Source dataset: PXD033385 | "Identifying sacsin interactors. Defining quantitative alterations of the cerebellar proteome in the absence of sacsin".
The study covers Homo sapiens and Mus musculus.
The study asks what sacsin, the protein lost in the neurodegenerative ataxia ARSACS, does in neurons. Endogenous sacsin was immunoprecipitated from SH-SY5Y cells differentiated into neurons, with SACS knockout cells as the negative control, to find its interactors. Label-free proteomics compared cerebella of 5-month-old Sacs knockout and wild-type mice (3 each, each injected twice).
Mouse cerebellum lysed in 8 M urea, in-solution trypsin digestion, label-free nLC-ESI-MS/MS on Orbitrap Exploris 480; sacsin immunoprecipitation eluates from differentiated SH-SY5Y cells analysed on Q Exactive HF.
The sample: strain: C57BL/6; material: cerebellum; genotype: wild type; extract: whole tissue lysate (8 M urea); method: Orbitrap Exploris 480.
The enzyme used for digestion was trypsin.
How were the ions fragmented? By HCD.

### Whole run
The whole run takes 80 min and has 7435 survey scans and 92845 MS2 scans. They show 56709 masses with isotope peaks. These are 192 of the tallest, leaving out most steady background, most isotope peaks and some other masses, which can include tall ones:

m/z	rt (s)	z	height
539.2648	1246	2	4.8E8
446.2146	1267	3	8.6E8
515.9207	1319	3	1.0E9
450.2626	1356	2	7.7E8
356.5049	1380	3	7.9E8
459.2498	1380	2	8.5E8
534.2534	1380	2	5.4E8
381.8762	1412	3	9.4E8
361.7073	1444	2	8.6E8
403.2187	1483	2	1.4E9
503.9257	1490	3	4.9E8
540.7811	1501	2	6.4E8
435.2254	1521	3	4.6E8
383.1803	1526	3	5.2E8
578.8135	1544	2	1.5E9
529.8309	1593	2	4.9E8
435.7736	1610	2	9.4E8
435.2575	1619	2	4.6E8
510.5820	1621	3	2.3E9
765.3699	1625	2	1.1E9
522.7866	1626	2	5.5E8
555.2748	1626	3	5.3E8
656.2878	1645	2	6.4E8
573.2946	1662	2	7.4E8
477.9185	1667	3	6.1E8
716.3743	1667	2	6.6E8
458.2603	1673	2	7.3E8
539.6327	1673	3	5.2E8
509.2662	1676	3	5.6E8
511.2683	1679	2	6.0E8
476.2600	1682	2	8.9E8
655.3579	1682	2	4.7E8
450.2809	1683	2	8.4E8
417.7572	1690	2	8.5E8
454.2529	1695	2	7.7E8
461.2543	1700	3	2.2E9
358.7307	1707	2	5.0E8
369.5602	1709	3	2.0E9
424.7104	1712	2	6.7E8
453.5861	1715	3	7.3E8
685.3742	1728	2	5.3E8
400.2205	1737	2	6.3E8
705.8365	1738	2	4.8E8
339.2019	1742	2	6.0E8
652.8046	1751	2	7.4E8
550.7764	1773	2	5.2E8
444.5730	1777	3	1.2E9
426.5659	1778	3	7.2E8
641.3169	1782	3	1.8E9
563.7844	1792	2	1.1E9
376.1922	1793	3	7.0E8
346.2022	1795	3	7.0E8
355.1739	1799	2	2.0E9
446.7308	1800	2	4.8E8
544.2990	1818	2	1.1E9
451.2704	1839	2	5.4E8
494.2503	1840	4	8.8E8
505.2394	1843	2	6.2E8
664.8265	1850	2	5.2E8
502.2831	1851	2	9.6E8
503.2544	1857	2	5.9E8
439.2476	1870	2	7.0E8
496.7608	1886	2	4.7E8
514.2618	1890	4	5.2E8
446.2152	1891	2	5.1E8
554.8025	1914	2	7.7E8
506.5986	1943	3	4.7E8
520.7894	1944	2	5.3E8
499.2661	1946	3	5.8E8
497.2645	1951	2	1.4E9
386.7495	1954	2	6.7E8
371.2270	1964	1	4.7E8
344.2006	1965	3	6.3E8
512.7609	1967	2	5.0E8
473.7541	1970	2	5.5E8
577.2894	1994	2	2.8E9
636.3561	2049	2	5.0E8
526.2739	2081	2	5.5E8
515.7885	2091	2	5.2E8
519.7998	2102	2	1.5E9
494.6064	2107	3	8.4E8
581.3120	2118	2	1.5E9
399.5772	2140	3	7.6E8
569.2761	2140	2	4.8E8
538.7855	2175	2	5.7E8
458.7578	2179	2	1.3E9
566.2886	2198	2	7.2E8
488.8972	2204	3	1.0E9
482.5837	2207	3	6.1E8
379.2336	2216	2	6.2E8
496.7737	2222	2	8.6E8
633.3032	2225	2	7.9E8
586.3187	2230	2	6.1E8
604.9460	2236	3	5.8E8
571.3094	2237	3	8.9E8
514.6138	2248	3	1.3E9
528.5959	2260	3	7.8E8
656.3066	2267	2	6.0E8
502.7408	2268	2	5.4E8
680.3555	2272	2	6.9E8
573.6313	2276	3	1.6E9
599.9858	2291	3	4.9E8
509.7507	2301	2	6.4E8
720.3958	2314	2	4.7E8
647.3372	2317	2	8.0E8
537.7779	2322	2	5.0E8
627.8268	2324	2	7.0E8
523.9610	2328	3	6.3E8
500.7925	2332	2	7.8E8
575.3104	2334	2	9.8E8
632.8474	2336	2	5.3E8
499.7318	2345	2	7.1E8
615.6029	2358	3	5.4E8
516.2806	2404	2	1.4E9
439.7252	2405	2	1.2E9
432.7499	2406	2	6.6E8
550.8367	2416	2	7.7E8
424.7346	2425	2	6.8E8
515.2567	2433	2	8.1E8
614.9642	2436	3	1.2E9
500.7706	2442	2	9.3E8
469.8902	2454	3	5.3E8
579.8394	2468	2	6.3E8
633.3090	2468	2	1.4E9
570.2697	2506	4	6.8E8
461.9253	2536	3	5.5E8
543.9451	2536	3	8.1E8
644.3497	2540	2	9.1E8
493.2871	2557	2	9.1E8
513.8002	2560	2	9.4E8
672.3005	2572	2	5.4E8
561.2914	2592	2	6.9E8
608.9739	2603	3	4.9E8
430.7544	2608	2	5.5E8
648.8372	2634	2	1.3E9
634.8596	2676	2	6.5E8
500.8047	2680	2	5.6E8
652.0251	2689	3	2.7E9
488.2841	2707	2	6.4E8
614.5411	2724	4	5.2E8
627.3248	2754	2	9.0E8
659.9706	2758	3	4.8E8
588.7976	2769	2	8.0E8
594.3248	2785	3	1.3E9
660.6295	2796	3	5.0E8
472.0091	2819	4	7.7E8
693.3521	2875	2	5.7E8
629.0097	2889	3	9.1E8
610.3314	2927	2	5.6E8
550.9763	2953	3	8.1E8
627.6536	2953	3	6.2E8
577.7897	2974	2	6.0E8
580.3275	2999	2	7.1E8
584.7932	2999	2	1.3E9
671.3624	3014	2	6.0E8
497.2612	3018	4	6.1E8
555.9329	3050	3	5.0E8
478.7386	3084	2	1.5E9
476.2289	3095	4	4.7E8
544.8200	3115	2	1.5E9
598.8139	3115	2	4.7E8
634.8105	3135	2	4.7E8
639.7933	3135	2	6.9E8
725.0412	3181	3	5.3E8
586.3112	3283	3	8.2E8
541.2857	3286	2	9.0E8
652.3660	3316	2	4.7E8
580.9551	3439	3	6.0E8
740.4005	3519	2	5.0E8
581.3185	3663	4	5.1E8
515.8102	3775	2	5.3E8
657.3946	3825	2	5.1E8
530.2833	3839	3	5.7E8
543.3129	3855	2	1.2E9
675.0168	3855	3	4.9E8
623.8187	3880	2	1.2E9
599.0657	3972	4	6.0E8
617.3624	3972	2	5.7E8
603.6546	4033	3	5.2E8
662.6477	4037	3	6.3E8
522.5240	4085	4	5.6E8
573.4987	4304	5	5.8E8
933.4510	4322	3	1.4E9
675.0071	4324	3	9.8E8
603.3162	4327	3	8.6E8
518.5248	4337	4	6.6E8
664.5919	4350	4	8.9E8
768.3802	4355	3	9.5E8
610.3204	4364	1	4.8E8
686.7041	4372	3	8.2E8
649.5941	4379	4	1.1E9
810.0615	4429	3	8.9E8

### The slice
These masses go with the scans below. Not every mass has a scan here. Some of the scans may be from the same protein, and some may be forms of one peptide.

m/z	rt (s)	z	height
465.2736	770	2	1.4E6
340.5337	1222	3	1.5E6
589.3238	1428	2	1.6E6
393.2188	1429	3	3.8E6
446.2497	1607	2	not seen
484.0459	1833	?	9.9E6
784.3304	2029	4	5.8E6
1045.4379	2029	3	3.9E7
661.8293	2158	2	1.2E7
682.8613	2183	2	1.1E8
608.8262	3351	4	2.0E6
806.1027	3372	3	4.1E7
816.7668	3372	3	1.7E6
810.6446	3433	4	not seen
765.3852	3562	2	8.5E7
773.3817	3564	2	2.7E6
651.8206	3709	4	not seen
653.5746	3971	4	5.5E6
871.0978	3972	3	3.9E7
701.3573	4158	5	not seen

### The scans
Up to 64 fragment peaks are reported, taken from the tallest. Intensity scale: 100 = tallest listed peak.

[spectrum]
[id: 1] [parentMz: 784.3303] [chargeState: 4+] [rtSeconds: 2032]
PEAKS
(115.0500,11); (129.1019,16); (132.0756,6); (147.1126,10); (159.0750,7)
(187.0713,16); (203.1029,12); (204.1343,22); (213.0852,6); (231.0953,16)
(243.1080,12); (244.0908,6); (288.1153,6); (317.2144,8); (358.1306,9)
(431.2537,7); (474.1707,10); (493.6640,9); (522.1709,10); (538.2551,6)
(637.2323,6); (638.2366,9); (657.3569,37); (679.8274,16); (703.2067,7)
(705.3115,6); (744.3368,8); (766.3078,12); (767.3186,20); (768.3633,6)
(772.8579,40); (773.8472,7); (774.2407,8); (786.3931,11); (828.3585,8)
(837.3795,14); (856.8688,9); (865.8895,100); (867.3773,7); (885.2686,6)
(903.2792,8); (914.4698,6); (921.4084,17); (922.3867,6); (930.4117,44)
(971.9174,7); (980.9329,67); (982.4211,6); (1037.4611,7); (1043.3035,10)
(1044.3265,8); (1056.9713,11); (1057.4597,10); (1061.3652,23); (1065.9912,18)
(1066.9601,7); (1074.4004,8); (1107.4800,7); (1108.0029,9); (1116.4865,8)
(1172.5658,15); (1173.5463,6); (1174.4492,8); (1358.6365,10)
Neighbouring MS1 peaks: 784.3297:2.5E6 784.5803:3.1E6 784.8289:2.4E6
Likeliest peptide: GGQDDDDAETGLTEGEGEGEEEKEPENLGK, 99%
Source protein: Synaptotagmin-2 (Syt2, P46097)
Fragment assignments: 865.8895 y16^2 | 980.9329 y18^2 | 930.4117 y17^2 | 772.8579 y14^2 | 657.3569 y6 | 1061.3652 b11 | 204.1343 y2 | 1065.9912 y20^2 | 921.4084 y17-18^2 | 231.0953 internal ET | 129.1019 y1-18 | 679.8274 y12^2 | 187.0713 internal DA | 1172.5658 y10 | 837.3795 y15^2 | 243.1080 b3 | 203.1029 internal ET-28 | 786.3931 y7 | 115.0500 b2 | 1056.9713 y20-18^2 | 1358.6365 y12 | 147.1126 y1 | 1057.4597 y20-17^2 | 1108.0029 y21-17^2 | 856.8688 y16-18^2 | 358.1306 b4 | 903.2792 b9 | 774.2407 b8 | 317.2144 y3 | 744.3368 y13^2 | 1044.3265 b11-17 | 1174.4492 b12 | 828.3585 y15-18^2 | 703.2067 b7 | 431.2537 y4 | 1037.4611 y19^2 | 971.9174 y18-18^2 | 159.0750 internal TG | 213.0852 internal ET-18 | 244.0908 internal QD | 885.2686 b9-18

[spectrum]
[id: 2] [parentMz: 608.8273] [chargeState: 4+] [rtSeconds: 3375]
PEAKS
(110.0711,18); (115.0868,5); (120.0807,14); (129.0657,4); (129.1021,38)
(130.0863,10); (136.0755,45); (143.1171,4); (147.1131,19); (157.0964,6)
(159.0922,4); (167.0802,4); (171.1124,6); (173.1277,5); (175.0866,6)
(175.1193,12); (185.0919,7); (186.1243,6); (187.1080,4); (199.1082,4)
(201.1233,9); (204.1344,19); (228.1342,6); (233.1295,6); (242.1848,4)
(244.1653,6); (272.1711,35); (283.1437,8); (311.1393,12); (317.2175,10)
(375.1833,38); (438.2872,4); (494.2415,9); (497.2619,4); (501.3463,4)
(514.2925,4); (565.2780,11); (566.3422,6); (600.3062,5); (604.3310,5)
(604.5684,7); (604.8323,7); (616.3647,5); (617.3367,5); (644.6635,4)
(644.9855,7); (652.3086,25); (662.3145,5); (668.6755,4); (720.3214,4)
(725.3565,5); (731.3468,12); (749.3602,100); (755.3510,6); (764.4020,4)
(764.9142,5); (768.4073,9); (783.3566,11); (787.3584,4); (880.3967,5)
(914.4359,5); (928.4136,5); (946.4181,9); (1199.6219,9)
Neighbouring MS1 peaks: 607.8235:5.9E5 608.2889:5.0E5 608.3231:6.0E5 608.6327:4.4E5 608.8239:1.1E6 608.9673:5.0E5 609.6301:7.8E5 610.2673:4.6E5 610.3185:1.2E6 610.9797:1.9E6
Likeliest peptide: no confident match

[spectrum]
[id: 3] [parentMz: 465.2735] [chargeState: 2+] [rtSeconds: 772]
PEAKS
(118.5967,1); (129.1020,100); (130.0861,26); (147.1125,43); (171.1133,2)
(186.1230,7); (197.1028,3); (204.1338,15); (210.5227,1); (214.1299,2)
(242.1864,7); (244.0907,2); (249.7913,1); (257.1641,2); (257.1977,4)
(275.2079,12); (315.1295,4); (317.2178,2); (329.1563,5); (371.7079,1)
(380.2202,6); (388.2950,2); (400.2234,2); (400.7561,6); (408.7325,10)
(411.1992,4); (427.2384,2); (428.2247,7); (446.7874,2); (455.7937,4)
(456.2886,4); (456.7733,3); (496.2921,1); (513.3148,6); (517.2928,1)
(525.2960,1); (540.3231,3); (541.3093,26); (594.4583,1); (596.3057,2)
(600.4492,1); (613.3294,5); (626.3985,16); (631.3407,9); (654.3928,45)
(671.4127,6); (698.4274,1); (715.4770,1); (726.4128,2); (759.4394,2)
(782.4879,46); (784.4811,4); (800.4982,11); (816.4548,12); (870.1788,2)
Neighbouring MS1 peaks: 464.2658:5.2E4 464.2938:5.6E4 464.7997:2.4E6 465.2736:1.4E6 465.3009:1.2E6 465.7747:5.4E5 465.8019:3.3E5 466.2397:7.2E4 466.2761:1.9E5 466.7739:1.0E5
Likeliest peptide: LGKNEAIGK, 99%
Source protein: Synaptotagmin-2 (Syt2, P46097)
Fragment assignments: 129.1020 y1-18 | 147.1125 y1 | 130.0861 y1-17 | 204.1338 y2 | 816.4548 y8 | 408.7325 y8^2 | 631.3407 y6 | 186.1230 y2-18 | 380.2202 y7^2 | 613.3294 b6 | 315.1295 internal NEA | 759.4394 y7 | 726.4128 b7 | 596.3057 b6-17 | 171.1133 b2 | 317.2178 y3 | 517.2928 y5 | 371.7079 y7-17^2

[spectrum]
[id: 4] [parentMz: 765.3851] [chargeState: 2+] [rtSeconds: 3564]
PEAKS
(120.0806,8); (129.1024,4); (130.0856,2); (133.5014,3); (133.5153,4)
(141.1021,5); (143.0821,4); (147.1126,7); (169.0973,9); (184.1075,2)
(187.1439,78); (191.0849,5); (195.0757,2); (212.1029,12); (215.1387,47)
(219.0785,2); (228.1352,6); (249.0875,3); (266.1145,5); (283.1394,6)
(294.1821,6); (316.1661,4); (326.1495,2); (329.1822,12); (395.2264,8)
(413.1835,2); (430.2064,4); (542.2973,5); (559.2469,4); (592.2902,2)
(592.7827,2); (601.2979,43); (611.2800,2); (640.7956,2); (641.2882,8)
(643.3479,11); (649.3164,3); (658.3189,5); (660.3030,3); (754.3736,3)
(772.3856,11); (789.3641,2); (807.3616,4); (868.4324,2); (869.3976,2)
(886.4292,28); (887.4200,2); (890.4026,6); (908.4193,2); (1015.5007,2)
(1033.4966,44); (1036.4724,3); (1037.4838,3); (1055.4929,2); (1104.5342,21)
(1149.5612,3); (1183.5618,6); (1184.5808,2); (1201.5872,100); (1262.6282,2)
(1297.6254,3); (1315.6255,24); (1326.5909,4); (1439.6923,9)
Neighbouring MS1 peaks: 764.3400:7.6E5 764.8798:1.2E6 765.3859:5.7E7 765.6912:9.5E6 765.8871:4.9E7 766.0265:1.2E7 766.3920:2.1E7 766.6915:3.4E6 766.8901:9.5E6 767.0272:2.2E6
Likeliest peptide: TLNPAFNETFTFK, 99%
Source protein: Synaptotagmin-2 (Syt2, P46097)
Fragment assignments: 1201.5872 y10 | 187.1439 a2 | 215.1387 b2 | 1033.4966 y8 | 601.2979 y10^2 | 886.4292 y7 | 1315.6255 y11 | 1104.5342 y9 | 212.1029 internal NP | 329.1822 b3 | 643.3479 y5 | 772.3856 y6 | 169.0973 internal PA | 120.0806 immonium F | 395.2264 y3 | 147.1126 y1 | 283.1394 internal NPA | 294.1821 y2 | 228.1352 internal LN | 542.2973 y4 | 658.3189 y11^2 | 141.1021 internal PA-28 | 129.1024 y1-18 | 559.2469 internal PAFNE | 430.2064 internal NPAF | 316.1661 internal PAF | 1297.6254 y11-18 | 754.3736 y6-18 | 649.3164 y11-18^2 | 869.3976 y7-17 | 184.1075 internal NP-28 | 887.4200 b8 | 592.2902 y10-18^2 | 130.0856 y1-17 | 592.7827 y10-17^2

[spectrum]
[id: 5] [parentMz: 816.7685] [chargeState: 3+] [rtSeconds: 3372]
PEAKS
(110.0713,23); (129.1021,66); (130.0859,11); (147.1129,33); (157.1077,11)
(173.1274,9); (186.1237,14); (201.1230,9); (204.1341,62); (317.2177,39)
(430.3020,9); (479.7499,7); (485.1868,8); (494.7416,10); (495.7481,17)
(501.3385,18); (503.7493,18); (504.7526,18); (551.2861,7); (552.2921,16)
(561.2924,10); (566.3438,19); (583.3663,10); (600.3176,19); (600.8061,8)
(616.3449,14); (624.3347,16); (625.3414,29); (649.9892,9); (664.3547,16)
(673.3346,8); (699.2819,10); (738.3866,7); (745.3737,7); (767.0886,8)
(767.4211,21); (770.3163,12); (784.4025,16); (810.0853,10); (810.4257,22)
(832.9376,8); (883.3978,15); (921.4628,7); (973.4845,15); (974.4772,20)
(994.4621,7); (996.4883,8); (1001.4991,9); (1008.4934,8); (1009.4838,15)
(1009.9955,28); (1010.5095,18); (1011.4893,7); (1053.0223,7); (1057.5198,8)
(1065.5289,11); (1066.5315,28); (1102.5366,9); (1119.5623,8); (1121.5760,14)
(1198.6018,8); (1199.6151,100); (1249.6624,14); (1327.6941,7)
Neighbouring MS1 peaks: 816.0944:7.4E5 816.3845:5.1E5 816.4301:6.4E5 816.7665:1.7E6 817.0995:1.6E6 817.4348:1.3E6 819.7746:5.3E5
Likeliest peptide: RPIAQW(diox)HSLKPEEEVDALLGK, 90%
Source protein: Synaptotagmin-2 (Syt2, P46097)
Fragment assignments: 1199.6151 y11 | 129.1021 y1-18 | 204.1341 y2 | 317.2177 y3 | 147.1129 y1 | 625.3414 b10^2 | 1009.9955 b17^2 | 1066.5315 b18^2 | 110.0713 immonium H | 974.4772 b16^2 | 600.3176 y11^2 | 566.3438 b5 | 504.7526 b8^2 | 501.3385 y5 | 495.7481 b8-18^2 | 664.3547 y12^2 | 784.4025 b6 | 552.2921 b9-18^2 | 1121.5760 b9 | 186.1237 y2-18 | 616.3449 b10-18^2 | 1249.6624 b10 | 130.0859 y1-17 | 699.2819 internal PEEEVD | 561.2924 b9^2 | 1001.4991 b17-17^2 | 201.1230 internal SL | 430.3020 y4 | 173.1274 internal SL-28 | 832.9376 y15^2 | 485.1868 internal PEEE | 1008.4934 b8 | 1057.5198 b18-18^2 | 1327.6941 y12 | 921.4628 b7 | 738.3866 b12^2

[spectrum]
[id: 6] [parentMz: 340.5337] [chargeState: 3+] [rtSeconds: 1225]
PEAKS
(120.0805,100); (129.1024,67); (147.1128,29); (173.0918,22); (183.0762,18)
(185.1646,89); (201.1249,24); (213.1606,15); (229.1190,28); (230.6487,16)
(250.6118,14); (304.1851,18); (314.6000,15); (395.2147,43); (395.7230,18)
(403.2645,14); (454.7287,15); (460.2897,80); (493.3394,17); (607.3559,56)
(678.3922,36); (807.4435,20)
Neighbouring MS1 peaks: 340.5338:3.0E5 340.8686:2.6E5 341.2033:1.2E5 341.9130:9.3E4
Likeliest peptide: LVEAFGGAKK, 99%
Source protein: Neuronal pentraxin receptor (Nptxr, Q99J85)
Fragment assignments: 120.0805 immonium F | 185.1646 a2 | 460.2897 y5 | 129.1024 y1-18 | 607.3559 y6 | 395.2147 y8-18^2 | 678.3922 y7 | 147.1128 y1 | 229.1190 internal VE | 201.1249 internal VE-28 | 807.4435 y8 | 304.1851 y6^2 | 230.6487 y5^2 | 213.1606 b2 | 403.2645 y4

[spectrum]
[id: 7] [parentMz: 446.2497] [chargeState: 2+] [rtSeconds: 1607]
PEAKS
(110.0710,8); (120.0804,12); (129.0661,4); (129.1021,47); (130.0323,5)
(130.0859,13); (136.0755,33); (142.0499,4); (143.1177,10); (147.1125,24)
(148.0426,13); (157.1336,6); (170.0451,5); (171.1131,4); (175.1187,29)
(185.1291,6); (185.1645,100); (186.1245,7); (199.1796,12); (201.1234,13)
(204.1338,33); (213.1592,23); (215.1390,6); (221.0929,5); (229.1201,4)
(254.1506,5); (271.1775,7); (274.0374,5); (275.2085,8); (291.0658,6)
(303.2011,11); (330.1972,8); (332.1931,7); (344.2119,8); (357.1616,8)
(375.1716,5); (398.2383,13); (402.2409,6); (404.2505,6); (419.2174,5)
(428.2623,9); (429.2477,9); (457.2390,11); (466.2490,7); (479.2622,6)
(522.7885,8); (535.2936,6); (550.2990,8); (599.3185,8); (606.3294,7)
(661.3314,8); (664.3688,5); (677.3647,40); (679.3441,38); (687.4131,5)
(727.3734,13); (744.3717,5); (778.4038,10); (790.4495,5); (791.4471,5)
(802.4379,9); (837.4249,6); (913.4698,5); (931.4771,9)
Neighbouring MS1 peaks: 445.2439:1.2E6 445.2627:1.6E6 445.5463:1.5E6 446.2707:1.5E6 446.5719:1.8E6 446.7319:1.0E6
Relative to scan 6, the neutral mass is about 128.09 Da lighter. Shared peaks include that scan's b2 and y1. Moved by the same mass: scan 6's y5 to 332.1931 (y4 here), y6 to 479.2622 (y5 here), y7 to 550.2990 (y6 here), y8 to 679.3441 (y7 here).
Likeliest peptide: LVEAFGGAK, 98%
Source protein: Neuronal pentraxin receptor (Nptxr, Q99J85)
Fragment assignments: 185.1645 a2 | 129.1021 y1-18 | 679.3441 y7 | 147.1125 y1 | 213.1592 b2 | 130.0859 y1-17 | 201.1234 y2-17 | 727.3734 b8-18 | 120.0804 immonium F | 778.4038 y8 | 550.2990 y6 | 599.3185 b6-18 | 661.3314 y7-18 | 332.1931 y4 | 479.2622 y5
Probably co-isolated: VIAAMTVGK, 2+, precursor 445.26. Ions: 204.1338 y2 | 303.2011 y3 | 404.2505 y4 | 535.2936 y5 | 606.3294 y6 | 677.3647 y7 | 790.4495 y8

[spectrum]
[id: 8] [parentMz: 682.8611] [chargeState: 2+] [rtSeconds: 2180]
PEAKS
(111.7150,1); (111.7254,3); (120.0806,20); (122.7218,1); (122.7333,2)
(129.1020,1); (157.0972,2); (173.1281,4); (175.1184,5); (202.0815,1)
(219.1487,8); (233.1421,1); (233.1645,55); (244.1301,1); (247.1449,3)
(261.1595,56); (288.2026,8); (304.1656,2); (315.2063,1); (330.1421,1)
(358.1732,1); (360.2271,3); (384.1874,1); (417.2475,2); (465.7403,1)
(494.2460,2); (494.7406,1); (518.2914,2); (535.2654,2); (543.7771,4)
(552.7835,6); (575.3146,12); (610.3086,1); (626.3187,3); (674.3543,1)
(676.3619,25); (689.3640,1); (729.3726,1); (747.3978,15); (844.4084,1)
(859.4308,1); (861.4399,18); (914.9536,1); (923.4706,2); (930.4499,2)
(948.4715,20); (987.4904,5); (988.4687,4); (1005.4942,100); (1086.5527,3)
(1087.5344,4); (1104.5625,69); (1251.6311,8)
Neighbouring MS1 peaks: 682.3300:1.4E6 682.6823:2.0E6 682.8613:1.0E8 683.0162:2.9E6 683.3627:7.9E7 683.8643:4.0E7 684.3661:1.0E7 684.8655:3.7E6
Likeliest peptide: IFVGSNATGTELR, 99%
Source protein: Synaptotagmin-2 (Syt2, P46097)
Fragment assignments: 1005.4942 y10 | 1104.5625 y11 | 261.1595 b2 | 233.1645 a2 | 676.3619 y6 | 948.4715 b10 | 120.0806 immonium F | 861.4399 y8 | 747.3978 y7 | 575.3146 y5 | 219.1487 internal FV-28 | 288.2026 y2 | 1251.6311 y12 | 552.7835 y11^2 | 987.4904 y10-18 | 175.1184 y1 | 543.7771 y11-18^2 | 988.4687 y10-17 | 1087.5344 y11-17 | 247.1449 internal FV | 1086.5527 y11-18 | 360.2271 b3 | 626.3187 y12^2 | 417.2475 b4 | 494.2460 y10-18^2 | 157.0972 internal VG | 304.1656 internal FVG | 518.2914 y4 | 330.1421 internal GSNA | 202.0815 internal SN | 689.3640 b7 | 494.7406 y10-17^2 | 844.4084 y8-17 | 244.1301 internal VGS | 358.1732 internal VGSN | 129.1020 internal VG-28

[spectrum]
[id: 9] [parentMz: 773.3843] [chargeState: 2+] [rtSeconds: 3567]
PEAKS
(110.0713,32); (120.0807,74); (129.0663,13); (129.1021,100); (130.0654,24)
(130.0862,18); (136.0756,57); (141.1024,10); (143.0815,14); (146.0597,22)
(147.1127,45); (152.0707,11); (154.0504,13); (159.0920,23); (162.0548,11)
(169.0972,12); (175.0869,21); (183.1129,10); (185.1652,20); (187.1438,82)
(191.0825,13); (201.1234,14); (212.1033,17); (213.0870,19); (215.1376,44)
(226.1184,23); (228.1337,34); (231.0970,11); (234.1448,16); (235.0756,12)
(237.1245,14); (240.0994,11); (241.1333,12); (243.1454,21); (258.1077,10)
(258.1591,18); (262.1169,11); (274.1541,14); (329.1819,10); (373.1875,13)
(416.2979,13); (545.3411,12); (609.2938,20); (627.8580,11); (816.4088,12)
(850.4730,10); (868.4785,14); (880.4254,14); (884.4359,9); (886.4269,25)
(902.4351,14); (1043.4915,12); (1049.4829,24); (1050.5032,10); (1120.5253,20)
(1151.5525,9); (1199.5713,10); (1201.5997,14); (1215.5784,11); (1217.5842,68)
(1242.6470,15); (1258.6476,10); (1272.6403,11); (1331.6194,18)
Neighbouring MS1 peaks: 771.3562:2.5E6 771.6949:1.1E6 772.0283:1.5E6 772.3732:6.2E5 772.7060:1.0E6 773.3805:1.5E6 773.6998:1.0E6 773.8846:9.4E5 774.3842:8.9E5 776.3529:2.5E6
Likeliest peptide: no peptide assigned

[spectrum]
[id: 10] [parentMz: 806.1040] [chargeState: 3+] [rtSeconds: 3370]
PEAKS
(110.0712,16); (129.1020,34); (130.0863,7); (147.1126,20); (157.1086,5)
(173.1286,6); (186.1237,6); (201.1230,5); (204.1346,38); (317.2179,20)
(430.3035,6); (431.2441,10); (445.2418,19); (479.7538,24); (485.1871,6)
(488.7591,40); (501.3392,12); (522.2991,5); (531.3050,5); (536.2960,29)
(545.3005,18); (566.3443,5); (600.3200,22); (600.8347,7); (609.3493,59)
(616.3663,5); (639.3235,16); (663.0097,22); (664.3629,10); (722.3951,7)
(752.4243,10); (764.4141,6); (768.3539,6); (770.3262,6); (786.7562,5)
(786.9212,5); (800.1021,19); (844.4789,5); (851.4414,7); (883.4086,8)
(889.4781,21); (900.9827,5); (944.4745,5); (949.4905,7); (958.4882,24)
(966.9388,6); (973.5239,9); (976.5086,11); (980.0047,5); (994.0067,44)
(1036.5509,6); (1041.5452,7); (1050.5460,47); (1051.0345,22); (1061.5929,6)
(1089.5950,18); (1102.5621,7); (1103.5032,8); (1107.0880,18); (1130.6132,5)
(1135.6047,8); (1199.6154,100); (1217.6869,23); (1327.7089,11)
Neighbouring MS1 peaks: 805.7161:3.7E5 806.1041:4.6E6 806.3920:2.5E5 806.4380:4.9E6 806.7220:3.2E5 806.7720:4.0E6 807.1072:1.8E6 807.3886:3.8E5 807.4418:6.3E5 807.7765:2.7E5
Relative to scan 5, the neutral mass is about 31.99 Da lighter. The peaks in common include scan 5's y1, y2, y3, y4, y5, y11, y12 and y12^2. Shifted by that mass, divided by the ion's charge: that scan's b6 to 752.4243, b7 to 889.4781, b8 to 976.5086, b8^2 to 488.7591, b9 to 1089.5950.
Likeliest peptide: RPIAQWHSLKPEEEVDALLGK, 99%
Source protein: Synaptotagmin-2 (Syt2, P46097)
Fragment assignments: 1199.6154 y11 | 609.3493 b10^2 | 1050.5460 b18^2 | 994.0067 b17^2 | 488.7591 b8^2 | 204.1346 y2 | 129.1020 y1-18 | 536.2960 b9-18^2 | 479.7538 b8-18^2 | 958.4882 b16^2 | 1217.6869 b10 | 889.4781 b7 | 317.2179 y3 | 147.1126 y1 | 800.1021 prec-18^3 | 445.2418 b7^2 | 545.3005 b9^2 | 1107.0880 b19^2 | 1089.5950 b9 | 110.0712 immonium H | 501.3392 y5 | 1327.7089 y12 | 976.5086 b8 | 664.3629 y12^2 | 752.4243 b6 | 973.5239 y9 | 1135.6047 b20^2 | 130.0863 y1-17 | 1102.5621 y10 | 600.8347 b10-17^2 | 1041.5452 b18-18^2 | 722.3951 b12^2 | 851.4414 b14^2 | 949.4905 b16-18^2 | 173.1286 internal SL-28 | 430.3035 y4 | 1061.5929 a9 | 764.4141 y14^2 | 186.1237 y2-18 | 485.1871 internal PEEE | 201.1230 internal SL | 566.3443 b5 | 786.9212 b13^2 | 616.3663 y6 | 900.9827 b15^2 | 1130.6132 y20^2 | 844.4789 y8

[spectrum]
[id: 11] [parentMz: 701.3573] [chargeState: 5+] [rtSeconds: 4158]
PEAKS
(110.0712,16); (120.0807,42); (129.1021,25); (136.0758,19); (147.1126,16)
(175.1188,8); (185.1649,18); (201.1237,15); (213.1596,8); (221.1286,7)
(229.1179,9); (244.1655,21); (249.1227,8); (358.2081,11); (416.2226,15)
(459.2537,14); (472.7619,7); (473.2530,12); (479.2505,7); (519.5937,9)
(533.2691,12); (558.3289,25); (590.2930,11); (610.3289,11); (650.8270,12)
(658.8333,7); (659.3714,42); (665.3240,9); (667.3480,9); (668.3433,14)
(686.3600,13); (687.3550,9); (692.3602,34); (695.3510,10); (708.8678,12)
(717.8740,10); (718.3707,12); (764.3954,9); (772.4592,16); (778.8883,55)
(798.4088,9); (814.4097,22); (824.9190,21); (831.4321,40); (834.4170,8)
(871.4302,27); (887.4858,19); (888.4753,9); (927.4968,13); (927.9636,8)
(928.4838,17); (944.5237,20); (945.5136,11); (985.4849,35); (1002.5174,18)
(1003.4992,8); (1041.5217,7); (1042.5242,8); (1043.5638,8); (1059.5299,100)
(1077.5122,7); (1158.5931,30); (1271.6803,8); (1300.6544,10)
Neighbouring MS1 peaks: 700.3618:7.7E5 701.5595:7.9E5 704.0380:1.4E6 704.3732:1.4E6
Likeliest peptide: HDIIGEVKVPMNTVDLGQPIEEWRDLQGGEK, 90%
Source protein: Synaptotagmin-2 (Syt2, P46097)
Fragment assignments: 778.8883 y13^2 | 985.4849 y17^2 | 871.4302 y15^2 | 129.1021 y1-18 | 824.9190 b15^2 | 110.0712 immonium H | 147.1126 y1 | 718.3707 b13^2 13C | 708.8678 b13-18^2 | 610.3289 b11^2 | 717.8740 b13^2 | 667.3480 b12^2 | 665.3240 b6 | 764.3954 b7 | 519.5937 y13^3 | 927.9636 y16^2 | 658.8333 b12-17^2
Probably co-isolated: FTANVGIQIVGDDLTVTNPK, 3+, precursor 701.38. Ions: 244.1655 y2 | 249.1227 b2 | 358.2081 y3 | 459.2537 y4 | 533.2691 b5 | 590.2930 b6 | 659.3714 y6 | 772.4592 y7 | 831.4321 b8 | 887.4858 y8 | 944.5237 b9 | 1059.5299 y10 | 1158.5931 y11 | 1271.6803 y12

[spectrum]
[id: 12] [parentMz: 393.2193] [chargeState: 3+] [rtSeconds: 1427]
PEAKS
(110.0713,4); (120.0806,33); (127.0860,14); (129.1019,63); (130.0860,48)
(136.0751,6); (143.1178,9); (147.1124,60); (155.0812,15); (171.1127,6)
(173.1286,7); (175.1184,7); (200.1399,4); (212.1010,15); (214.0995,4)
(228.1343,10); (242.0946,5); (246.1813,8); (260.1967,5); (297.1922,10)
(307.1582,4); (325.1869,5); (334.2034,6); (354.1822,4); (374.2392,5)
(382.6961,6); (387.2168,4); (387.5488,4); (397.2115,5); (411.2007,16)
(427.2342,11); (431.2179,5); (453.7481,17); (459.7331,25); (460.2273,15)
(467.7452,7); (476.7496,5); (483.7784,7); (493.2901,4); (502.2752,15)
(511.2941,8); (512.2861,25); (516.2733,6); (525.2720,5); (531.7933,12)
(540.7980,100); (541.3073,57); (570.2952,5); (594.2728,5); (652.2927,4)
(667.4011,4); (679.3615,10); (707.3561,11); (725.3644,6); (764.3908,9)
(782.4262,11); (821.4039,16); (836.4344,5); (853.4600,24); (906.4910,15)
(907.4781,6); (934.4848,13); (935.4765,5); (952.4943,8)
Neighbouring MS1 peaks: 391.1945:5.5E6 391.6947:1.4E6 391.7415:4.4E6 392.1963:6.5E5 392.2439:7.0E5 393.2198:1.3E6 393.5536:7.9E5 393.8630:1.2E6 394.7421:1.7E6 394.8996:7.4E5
Likeliest peptide: PGGIADRHGGLK, 99%
Source protein: Protein lin-7 homolog C (Lin7c, O88952)
Fragment assignments: 540.7980 y11^2 | 129.1019 y1-18 | 147.1124 y1 | 130.0860 y1-17 | 459.7331 b10^2 | 512.2861 y10^2 | 853.4600 y8 | 155.0812 b2 | 212.1010 b3 | 127.0860 a2 | 531.7933 y11-18^2 | 427.2342 y8^2 | 782.4262 y7 | 297.1922 a4 | 228.1343 internal GGI | 143.1178 internal GI-28 | 511.2941 y5 | 483.7784 y9^2 | 334.2034 y6^2 | 171.1127 internal GI | 516.2733 b11^2 | 836.4344 y8-17 | 374.2392 y4 | 325.1869 b4 | 260.1967 y2 | 431.2179 b9^2 | 387.5488 prec-17^3 | 387.2168 prec-18^3 | 667.4011 y6 | 110.0713 immonium H

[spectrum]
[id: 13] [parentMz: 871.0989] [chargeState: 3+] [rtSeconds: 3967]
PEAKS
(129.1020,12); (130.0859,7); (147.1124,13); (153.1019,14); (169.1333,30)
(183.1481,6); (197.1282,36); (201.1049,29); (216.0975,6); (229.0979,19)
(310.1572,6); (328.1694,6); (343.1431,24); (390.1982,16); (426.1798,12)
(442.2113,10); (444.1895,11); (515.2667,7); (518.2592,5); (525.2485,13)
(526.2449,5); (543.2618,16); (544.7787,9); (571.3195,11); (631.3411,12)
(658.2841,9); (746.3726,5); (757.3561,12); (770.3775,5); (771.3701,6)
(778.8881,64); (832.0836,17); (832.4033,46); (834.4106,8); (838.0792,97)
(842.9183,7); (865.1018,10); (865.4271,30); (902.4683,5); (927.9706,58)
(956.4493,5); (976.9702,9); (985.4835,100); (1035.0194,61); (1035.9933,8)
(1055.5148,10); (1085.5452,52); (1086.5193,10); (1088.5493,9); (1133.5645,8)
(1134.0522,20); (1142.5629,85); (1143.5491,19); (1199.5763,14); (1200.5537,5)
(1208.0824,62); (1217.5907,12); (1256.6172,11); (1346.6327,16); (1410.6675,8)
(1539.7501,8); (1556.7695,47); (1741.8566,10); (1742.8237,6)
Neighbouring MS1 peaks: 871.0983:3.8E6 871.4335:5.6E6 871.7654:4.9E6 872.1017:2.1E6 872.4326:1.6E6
Against scan 11, the neutral mass is about 891.48 Da lighter. Recurring here: scan 11's y1, y13^2, y16^2 and y17^2.
Likeliest peptide: VPMNTVDLGQPIEEWRDLQGGEK, 99%
Source protein: Synaptotagmin-2 (Syt2, P46097)
Fragment assignments: 985.4835 y17^2 | 838.0792 y22^3 | 1142.5629 y20^2 | 778.8881 y13^2 | 1208.0824 y21^2 | 1035.0194 y18^2 | 927.9706 y16^2 | 1085.5452 y19^2 | 1556.7695 y13 | 197.1282 b2 | 169.1333 a2 | 865.4271 prec-17^3 | 343.1431 internal PMN | 1134.0522 y20-17^2 | 390.1982 y4 | 543.2618 b5 | 1346.6327 y11 | 1199.5763 y10-18 | 525.2485 b5-18 | 147.1124 y1 | 757.3561 b7 | 631.3411 y6 | 129.1020 y1-18 | 1217.5907 y10 | 1256.6172 y22^2 | 444.1895 internal PMNT | 442.2113 b4 | 865.1018 prec-18^3 | 1055.5148 b10 | 1741.8566 y15 | 658.2841 internal PMNTVD | 1088.5493 y9 | 976.9702 y17-17^2 | 544.7787 y9^2 | 834.4106 y14-17^2 | 1133.5645 y20-18^2 | 1539.7501 y13-17 | 515.2667 a5 | 130.0859 y1-17 | 842.9183 y14^2 | 328.1694 b3 | 310.1572 b3-18 | 216.0975 internal NT | 770.3775 y13-17^2 | 1200.5537 y10-17 | 746.3726 y7 | 902.4683 y8 | 518.2592 y5

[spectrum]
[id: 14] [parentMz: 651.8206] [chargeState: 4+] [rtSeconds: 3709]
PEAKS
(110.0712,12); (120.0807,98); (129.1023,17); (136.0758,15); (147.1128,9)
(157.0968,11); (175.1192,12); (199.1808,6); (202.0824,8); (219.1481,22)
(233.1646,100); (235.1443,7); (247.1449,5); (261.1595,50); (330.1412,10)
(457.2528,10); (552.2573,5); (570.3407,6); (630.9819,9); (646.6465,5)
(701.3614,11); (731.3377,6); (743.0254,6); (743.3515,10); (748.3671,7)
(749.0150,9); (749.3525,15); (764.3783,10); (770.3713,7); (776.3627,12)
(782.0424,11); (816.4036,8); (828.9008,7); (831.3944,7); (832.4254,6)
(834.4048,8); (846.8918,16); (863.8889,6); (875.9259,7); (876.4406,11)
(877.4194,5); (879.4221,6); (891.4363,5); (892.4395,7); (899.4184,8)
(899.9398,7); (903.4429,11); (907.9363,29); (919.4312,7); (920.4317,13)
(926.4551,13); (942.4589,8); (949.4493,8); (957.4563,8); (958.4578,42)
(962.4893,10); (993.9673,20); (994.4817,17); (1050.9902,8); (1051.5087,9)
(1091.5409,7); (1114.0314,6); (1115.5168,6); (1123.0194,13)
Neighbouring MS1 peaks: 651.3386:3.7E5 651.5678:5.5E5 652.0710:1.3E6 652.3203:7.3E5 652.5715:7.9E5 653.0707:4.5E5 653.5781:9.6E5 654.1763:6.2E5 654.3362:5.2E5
Likeliest peptide: IFVGSNATGTELRHW(diox)SDMLANPR, 85% or another sequence or form, 15%
Source protein: Synaptotagmin-2 (Syt2, P46097)
Fragment assignments: 233.1646 a2 | 120.0807 immonium F | 261.1595 b2 | 958.4578 y16^2 | 907.9363 y15^2 | 219.1481 internal FV-28 | 993.9673 y17^2 | 129.1023 internal VG-28 | 749.3525 y20^3 13C | 1123.0194 y20^2 | 110.0712 immonium H | 175.1192 y1 | 157.0968 internal VG | 782.0424 y21^3 | 903.4429 y8 | 457.2528 y4 | 764.3783 y12^2 | 330.1412 internal GSNA | 749.0150 y20^3 | 816.4036 y7 | 899.4184 y15-17^2 | 949.4493 y16-18^2 | 1050.9902 y18^2 | 202.0824 internal SN | 828.9008 y13^2 | 1114.0314 y20-18^2 | 570.3407 y5 | 879.4221 y14^2 | 552.2573 y9-18^2 | 247.1449 internal FV

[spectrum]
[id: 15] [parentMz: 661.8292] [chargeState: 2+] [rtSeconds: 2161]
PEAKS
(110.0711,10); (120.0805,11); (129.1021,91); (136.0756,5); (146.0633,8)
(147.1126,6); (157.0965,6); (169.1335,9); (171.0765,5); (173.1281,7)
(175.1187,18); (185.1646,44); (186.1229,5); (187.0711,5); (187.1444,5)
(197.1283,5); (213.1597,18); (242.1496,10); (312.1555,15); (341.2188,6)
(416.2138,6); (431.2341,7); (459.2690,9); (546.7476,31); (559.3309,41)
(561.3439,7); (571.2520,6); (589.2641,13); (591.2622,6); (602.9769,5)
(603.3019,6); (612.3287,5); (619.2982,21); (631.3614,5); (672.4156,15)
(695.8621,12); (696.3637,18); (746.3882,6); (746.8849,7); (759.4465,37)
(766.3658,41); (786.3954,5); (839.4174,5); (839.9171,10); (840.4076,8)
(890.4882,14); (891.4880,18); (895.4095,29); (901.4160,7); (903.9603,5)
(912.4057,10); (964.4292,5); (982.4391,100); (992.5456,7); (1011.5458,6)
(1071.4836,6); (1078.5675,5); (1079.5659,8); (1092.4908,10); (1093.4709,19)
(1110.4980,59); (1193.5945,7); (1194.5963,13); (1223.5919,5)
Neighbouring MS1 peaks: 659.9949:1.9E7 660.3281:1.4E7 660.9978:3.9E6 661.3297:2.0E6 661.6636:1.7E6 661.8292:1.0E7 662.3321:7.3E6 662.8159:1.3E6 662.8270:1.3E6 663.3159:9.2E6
Likeliest peptide: VLQSEFC(cam)NAVR, 99%
Source protein: Protein lin-7 homolog C (Lin7c, O88952)
Fragment assignments: 982.4391 y8 | 1110.4980 y9 | 185.1646 a2 | 766.3658 y6 | 546.7476 y9-18^2 | 895.4095 y7 | 619.2982 y5 | 1093.4709 y9-17 | 175.1187 y1 | 213.1597 b2 | 120.0805 immonium F | 1092.4908 y9-18 | 242.1496 internal LQ | 459.2690 y4 | 341.2188 b3 | 1223.5919 y10 | 964.4292 y8-18

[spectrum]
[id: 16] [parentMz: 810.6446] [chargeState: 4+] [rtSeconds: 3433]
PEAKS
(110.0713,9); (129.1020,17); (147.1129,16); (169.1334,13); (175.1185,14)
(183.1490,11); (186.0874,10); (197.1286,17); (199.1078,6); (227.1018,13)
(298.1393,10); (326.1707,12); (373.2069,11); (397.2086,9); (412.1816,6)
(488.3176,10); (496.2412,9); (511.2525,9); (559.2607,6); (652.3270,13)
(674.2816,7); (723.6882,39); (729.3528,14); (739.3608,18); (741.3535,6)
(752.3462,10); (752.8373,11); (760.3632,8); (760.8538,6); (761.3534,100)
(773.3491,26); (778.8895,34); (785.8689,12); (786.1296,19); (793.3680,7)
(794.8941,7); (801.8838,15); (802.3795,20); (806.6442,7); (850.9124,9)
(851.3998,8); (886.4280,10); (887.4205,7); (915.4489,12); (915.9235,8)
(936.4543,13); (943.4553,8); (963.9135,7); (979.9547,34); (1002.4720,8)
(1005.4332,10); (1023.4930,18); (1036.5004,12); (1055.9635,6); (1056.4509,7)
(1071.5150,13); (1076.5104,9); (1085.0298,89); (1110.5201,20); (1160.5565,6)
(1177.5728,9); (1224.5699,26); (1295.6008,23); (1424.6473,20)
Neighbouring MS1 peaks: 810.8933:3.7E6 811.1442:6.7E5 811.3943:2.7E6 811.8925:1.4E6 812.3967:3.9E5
Likeliest peptide: VPM(ox)NTVDLGQPIEEWRDLQGGEKEEPEK, 90%
Source protein: Synaptotagmin-2 (Syt2, P46097)
Fragment assignments: 1085.0298 y18^2 | 723.6882 y18^3 | 979.9547 y16^2 | 773.3491 b7 | 197.1286 b2 | 129.1020 y1-18 | 147.1129 y1 | 169.1334 a2 | 1071.5150 b10 | 915.4489 y15^2 | 1036.5004 y17^2 | 373.2069 y3 | 886.4280 b8 | 1177.5728 y20^2 | 1076.5104 y18-17^2 | 850.9124 y14^2 | 1002.4720 y9 | 943.4553 b9 | 674.2816 internal PM(ox)NTVD | 559.2607 b5
Probably co-isolated: VPEANSSWM(ox)DTVIR, 2+, precursor 810.89. Ions: 175.1185 y1 | 326.1707 b3 | 397.2086 b4 | 488.3176 y4 | 511.2525 b5 | 1023.4930 y8 | 1110.5201 y9 | 1224.5699 y10 | 1295.6008 y11 | 1424.6473 y12

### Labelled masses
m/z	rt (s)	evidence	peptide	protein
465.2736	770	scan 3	LGKNEAIGK	Syt2
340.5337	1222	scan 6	LVEAFGGAKK	Nptxr
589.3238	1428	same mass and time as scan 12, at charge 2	PGGIADRHGGLK	Lin7c
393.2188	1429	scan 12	PGGIADRHGGLK	Lin7c
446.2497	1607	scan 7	LVEAFGGAK	Nptxr
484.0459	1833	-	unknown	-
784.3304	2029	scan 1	GGQDDDDAETGLTEGEGEGEEEKEPENLGK	Syt2
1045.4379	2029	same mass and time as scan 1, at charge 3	GGQDDDDAETGLTEGEGEGEEEKEPENLGK	Syt2
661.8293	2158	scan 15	VLQSEFC(cam)NAVR	Lin7c
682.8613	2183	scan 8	IFVGSNATGTELR	Syt2
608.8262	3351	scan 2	unknown	-
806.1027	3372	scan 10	RPIAQWHSLKPEEEVDALLGK	Syt2
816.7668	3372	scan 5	RPIAQW(diox)HSLKPEEEVDALLGK	Syt2
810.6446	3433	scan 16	VPM(ox)NTVDLGQPIEEWRDLQGGEKEEPEK	Syt2
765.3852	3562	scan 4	TLNPAFNETFTFK	Syt2
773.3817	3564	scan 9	unknown	-
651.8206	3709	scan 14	IFVGSNATGTELRHW(diox)SDMLANPR	Syt2
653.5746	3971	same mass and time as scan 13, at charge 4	VPMNTVDLGQPIEEWRDLQGGEK	Syt2
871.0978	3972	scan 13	VPMNTVDLGQPIEEWRDLQGGEK	Syt2
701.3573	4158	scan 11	HDIIGEVKVPMNTVDLGQPIEEWRDLQGGEK	Syt2

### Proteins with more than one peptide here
- Scans 1, 3, 4, 5, 8, 10, 11, 13, 14 and 16: 9 peptides of Synaptotagmin-2 (Syt2, P46097). These scans cover residues 116-145, 202-214, 238-273 and 368-420 of its 422 residues.
- Scans 6 and 7: 2 peptides of Neuronal pentraxin receptor (Nptxr, Q99J85). These scans cover residues 472-481 of its 493 residues.
- Scans 12 and 15: 2 peptides of Protein lin-7 homolog C (Lin7c, O88952). These scans cover residues 41-51 and 124-135 of its 197 residues.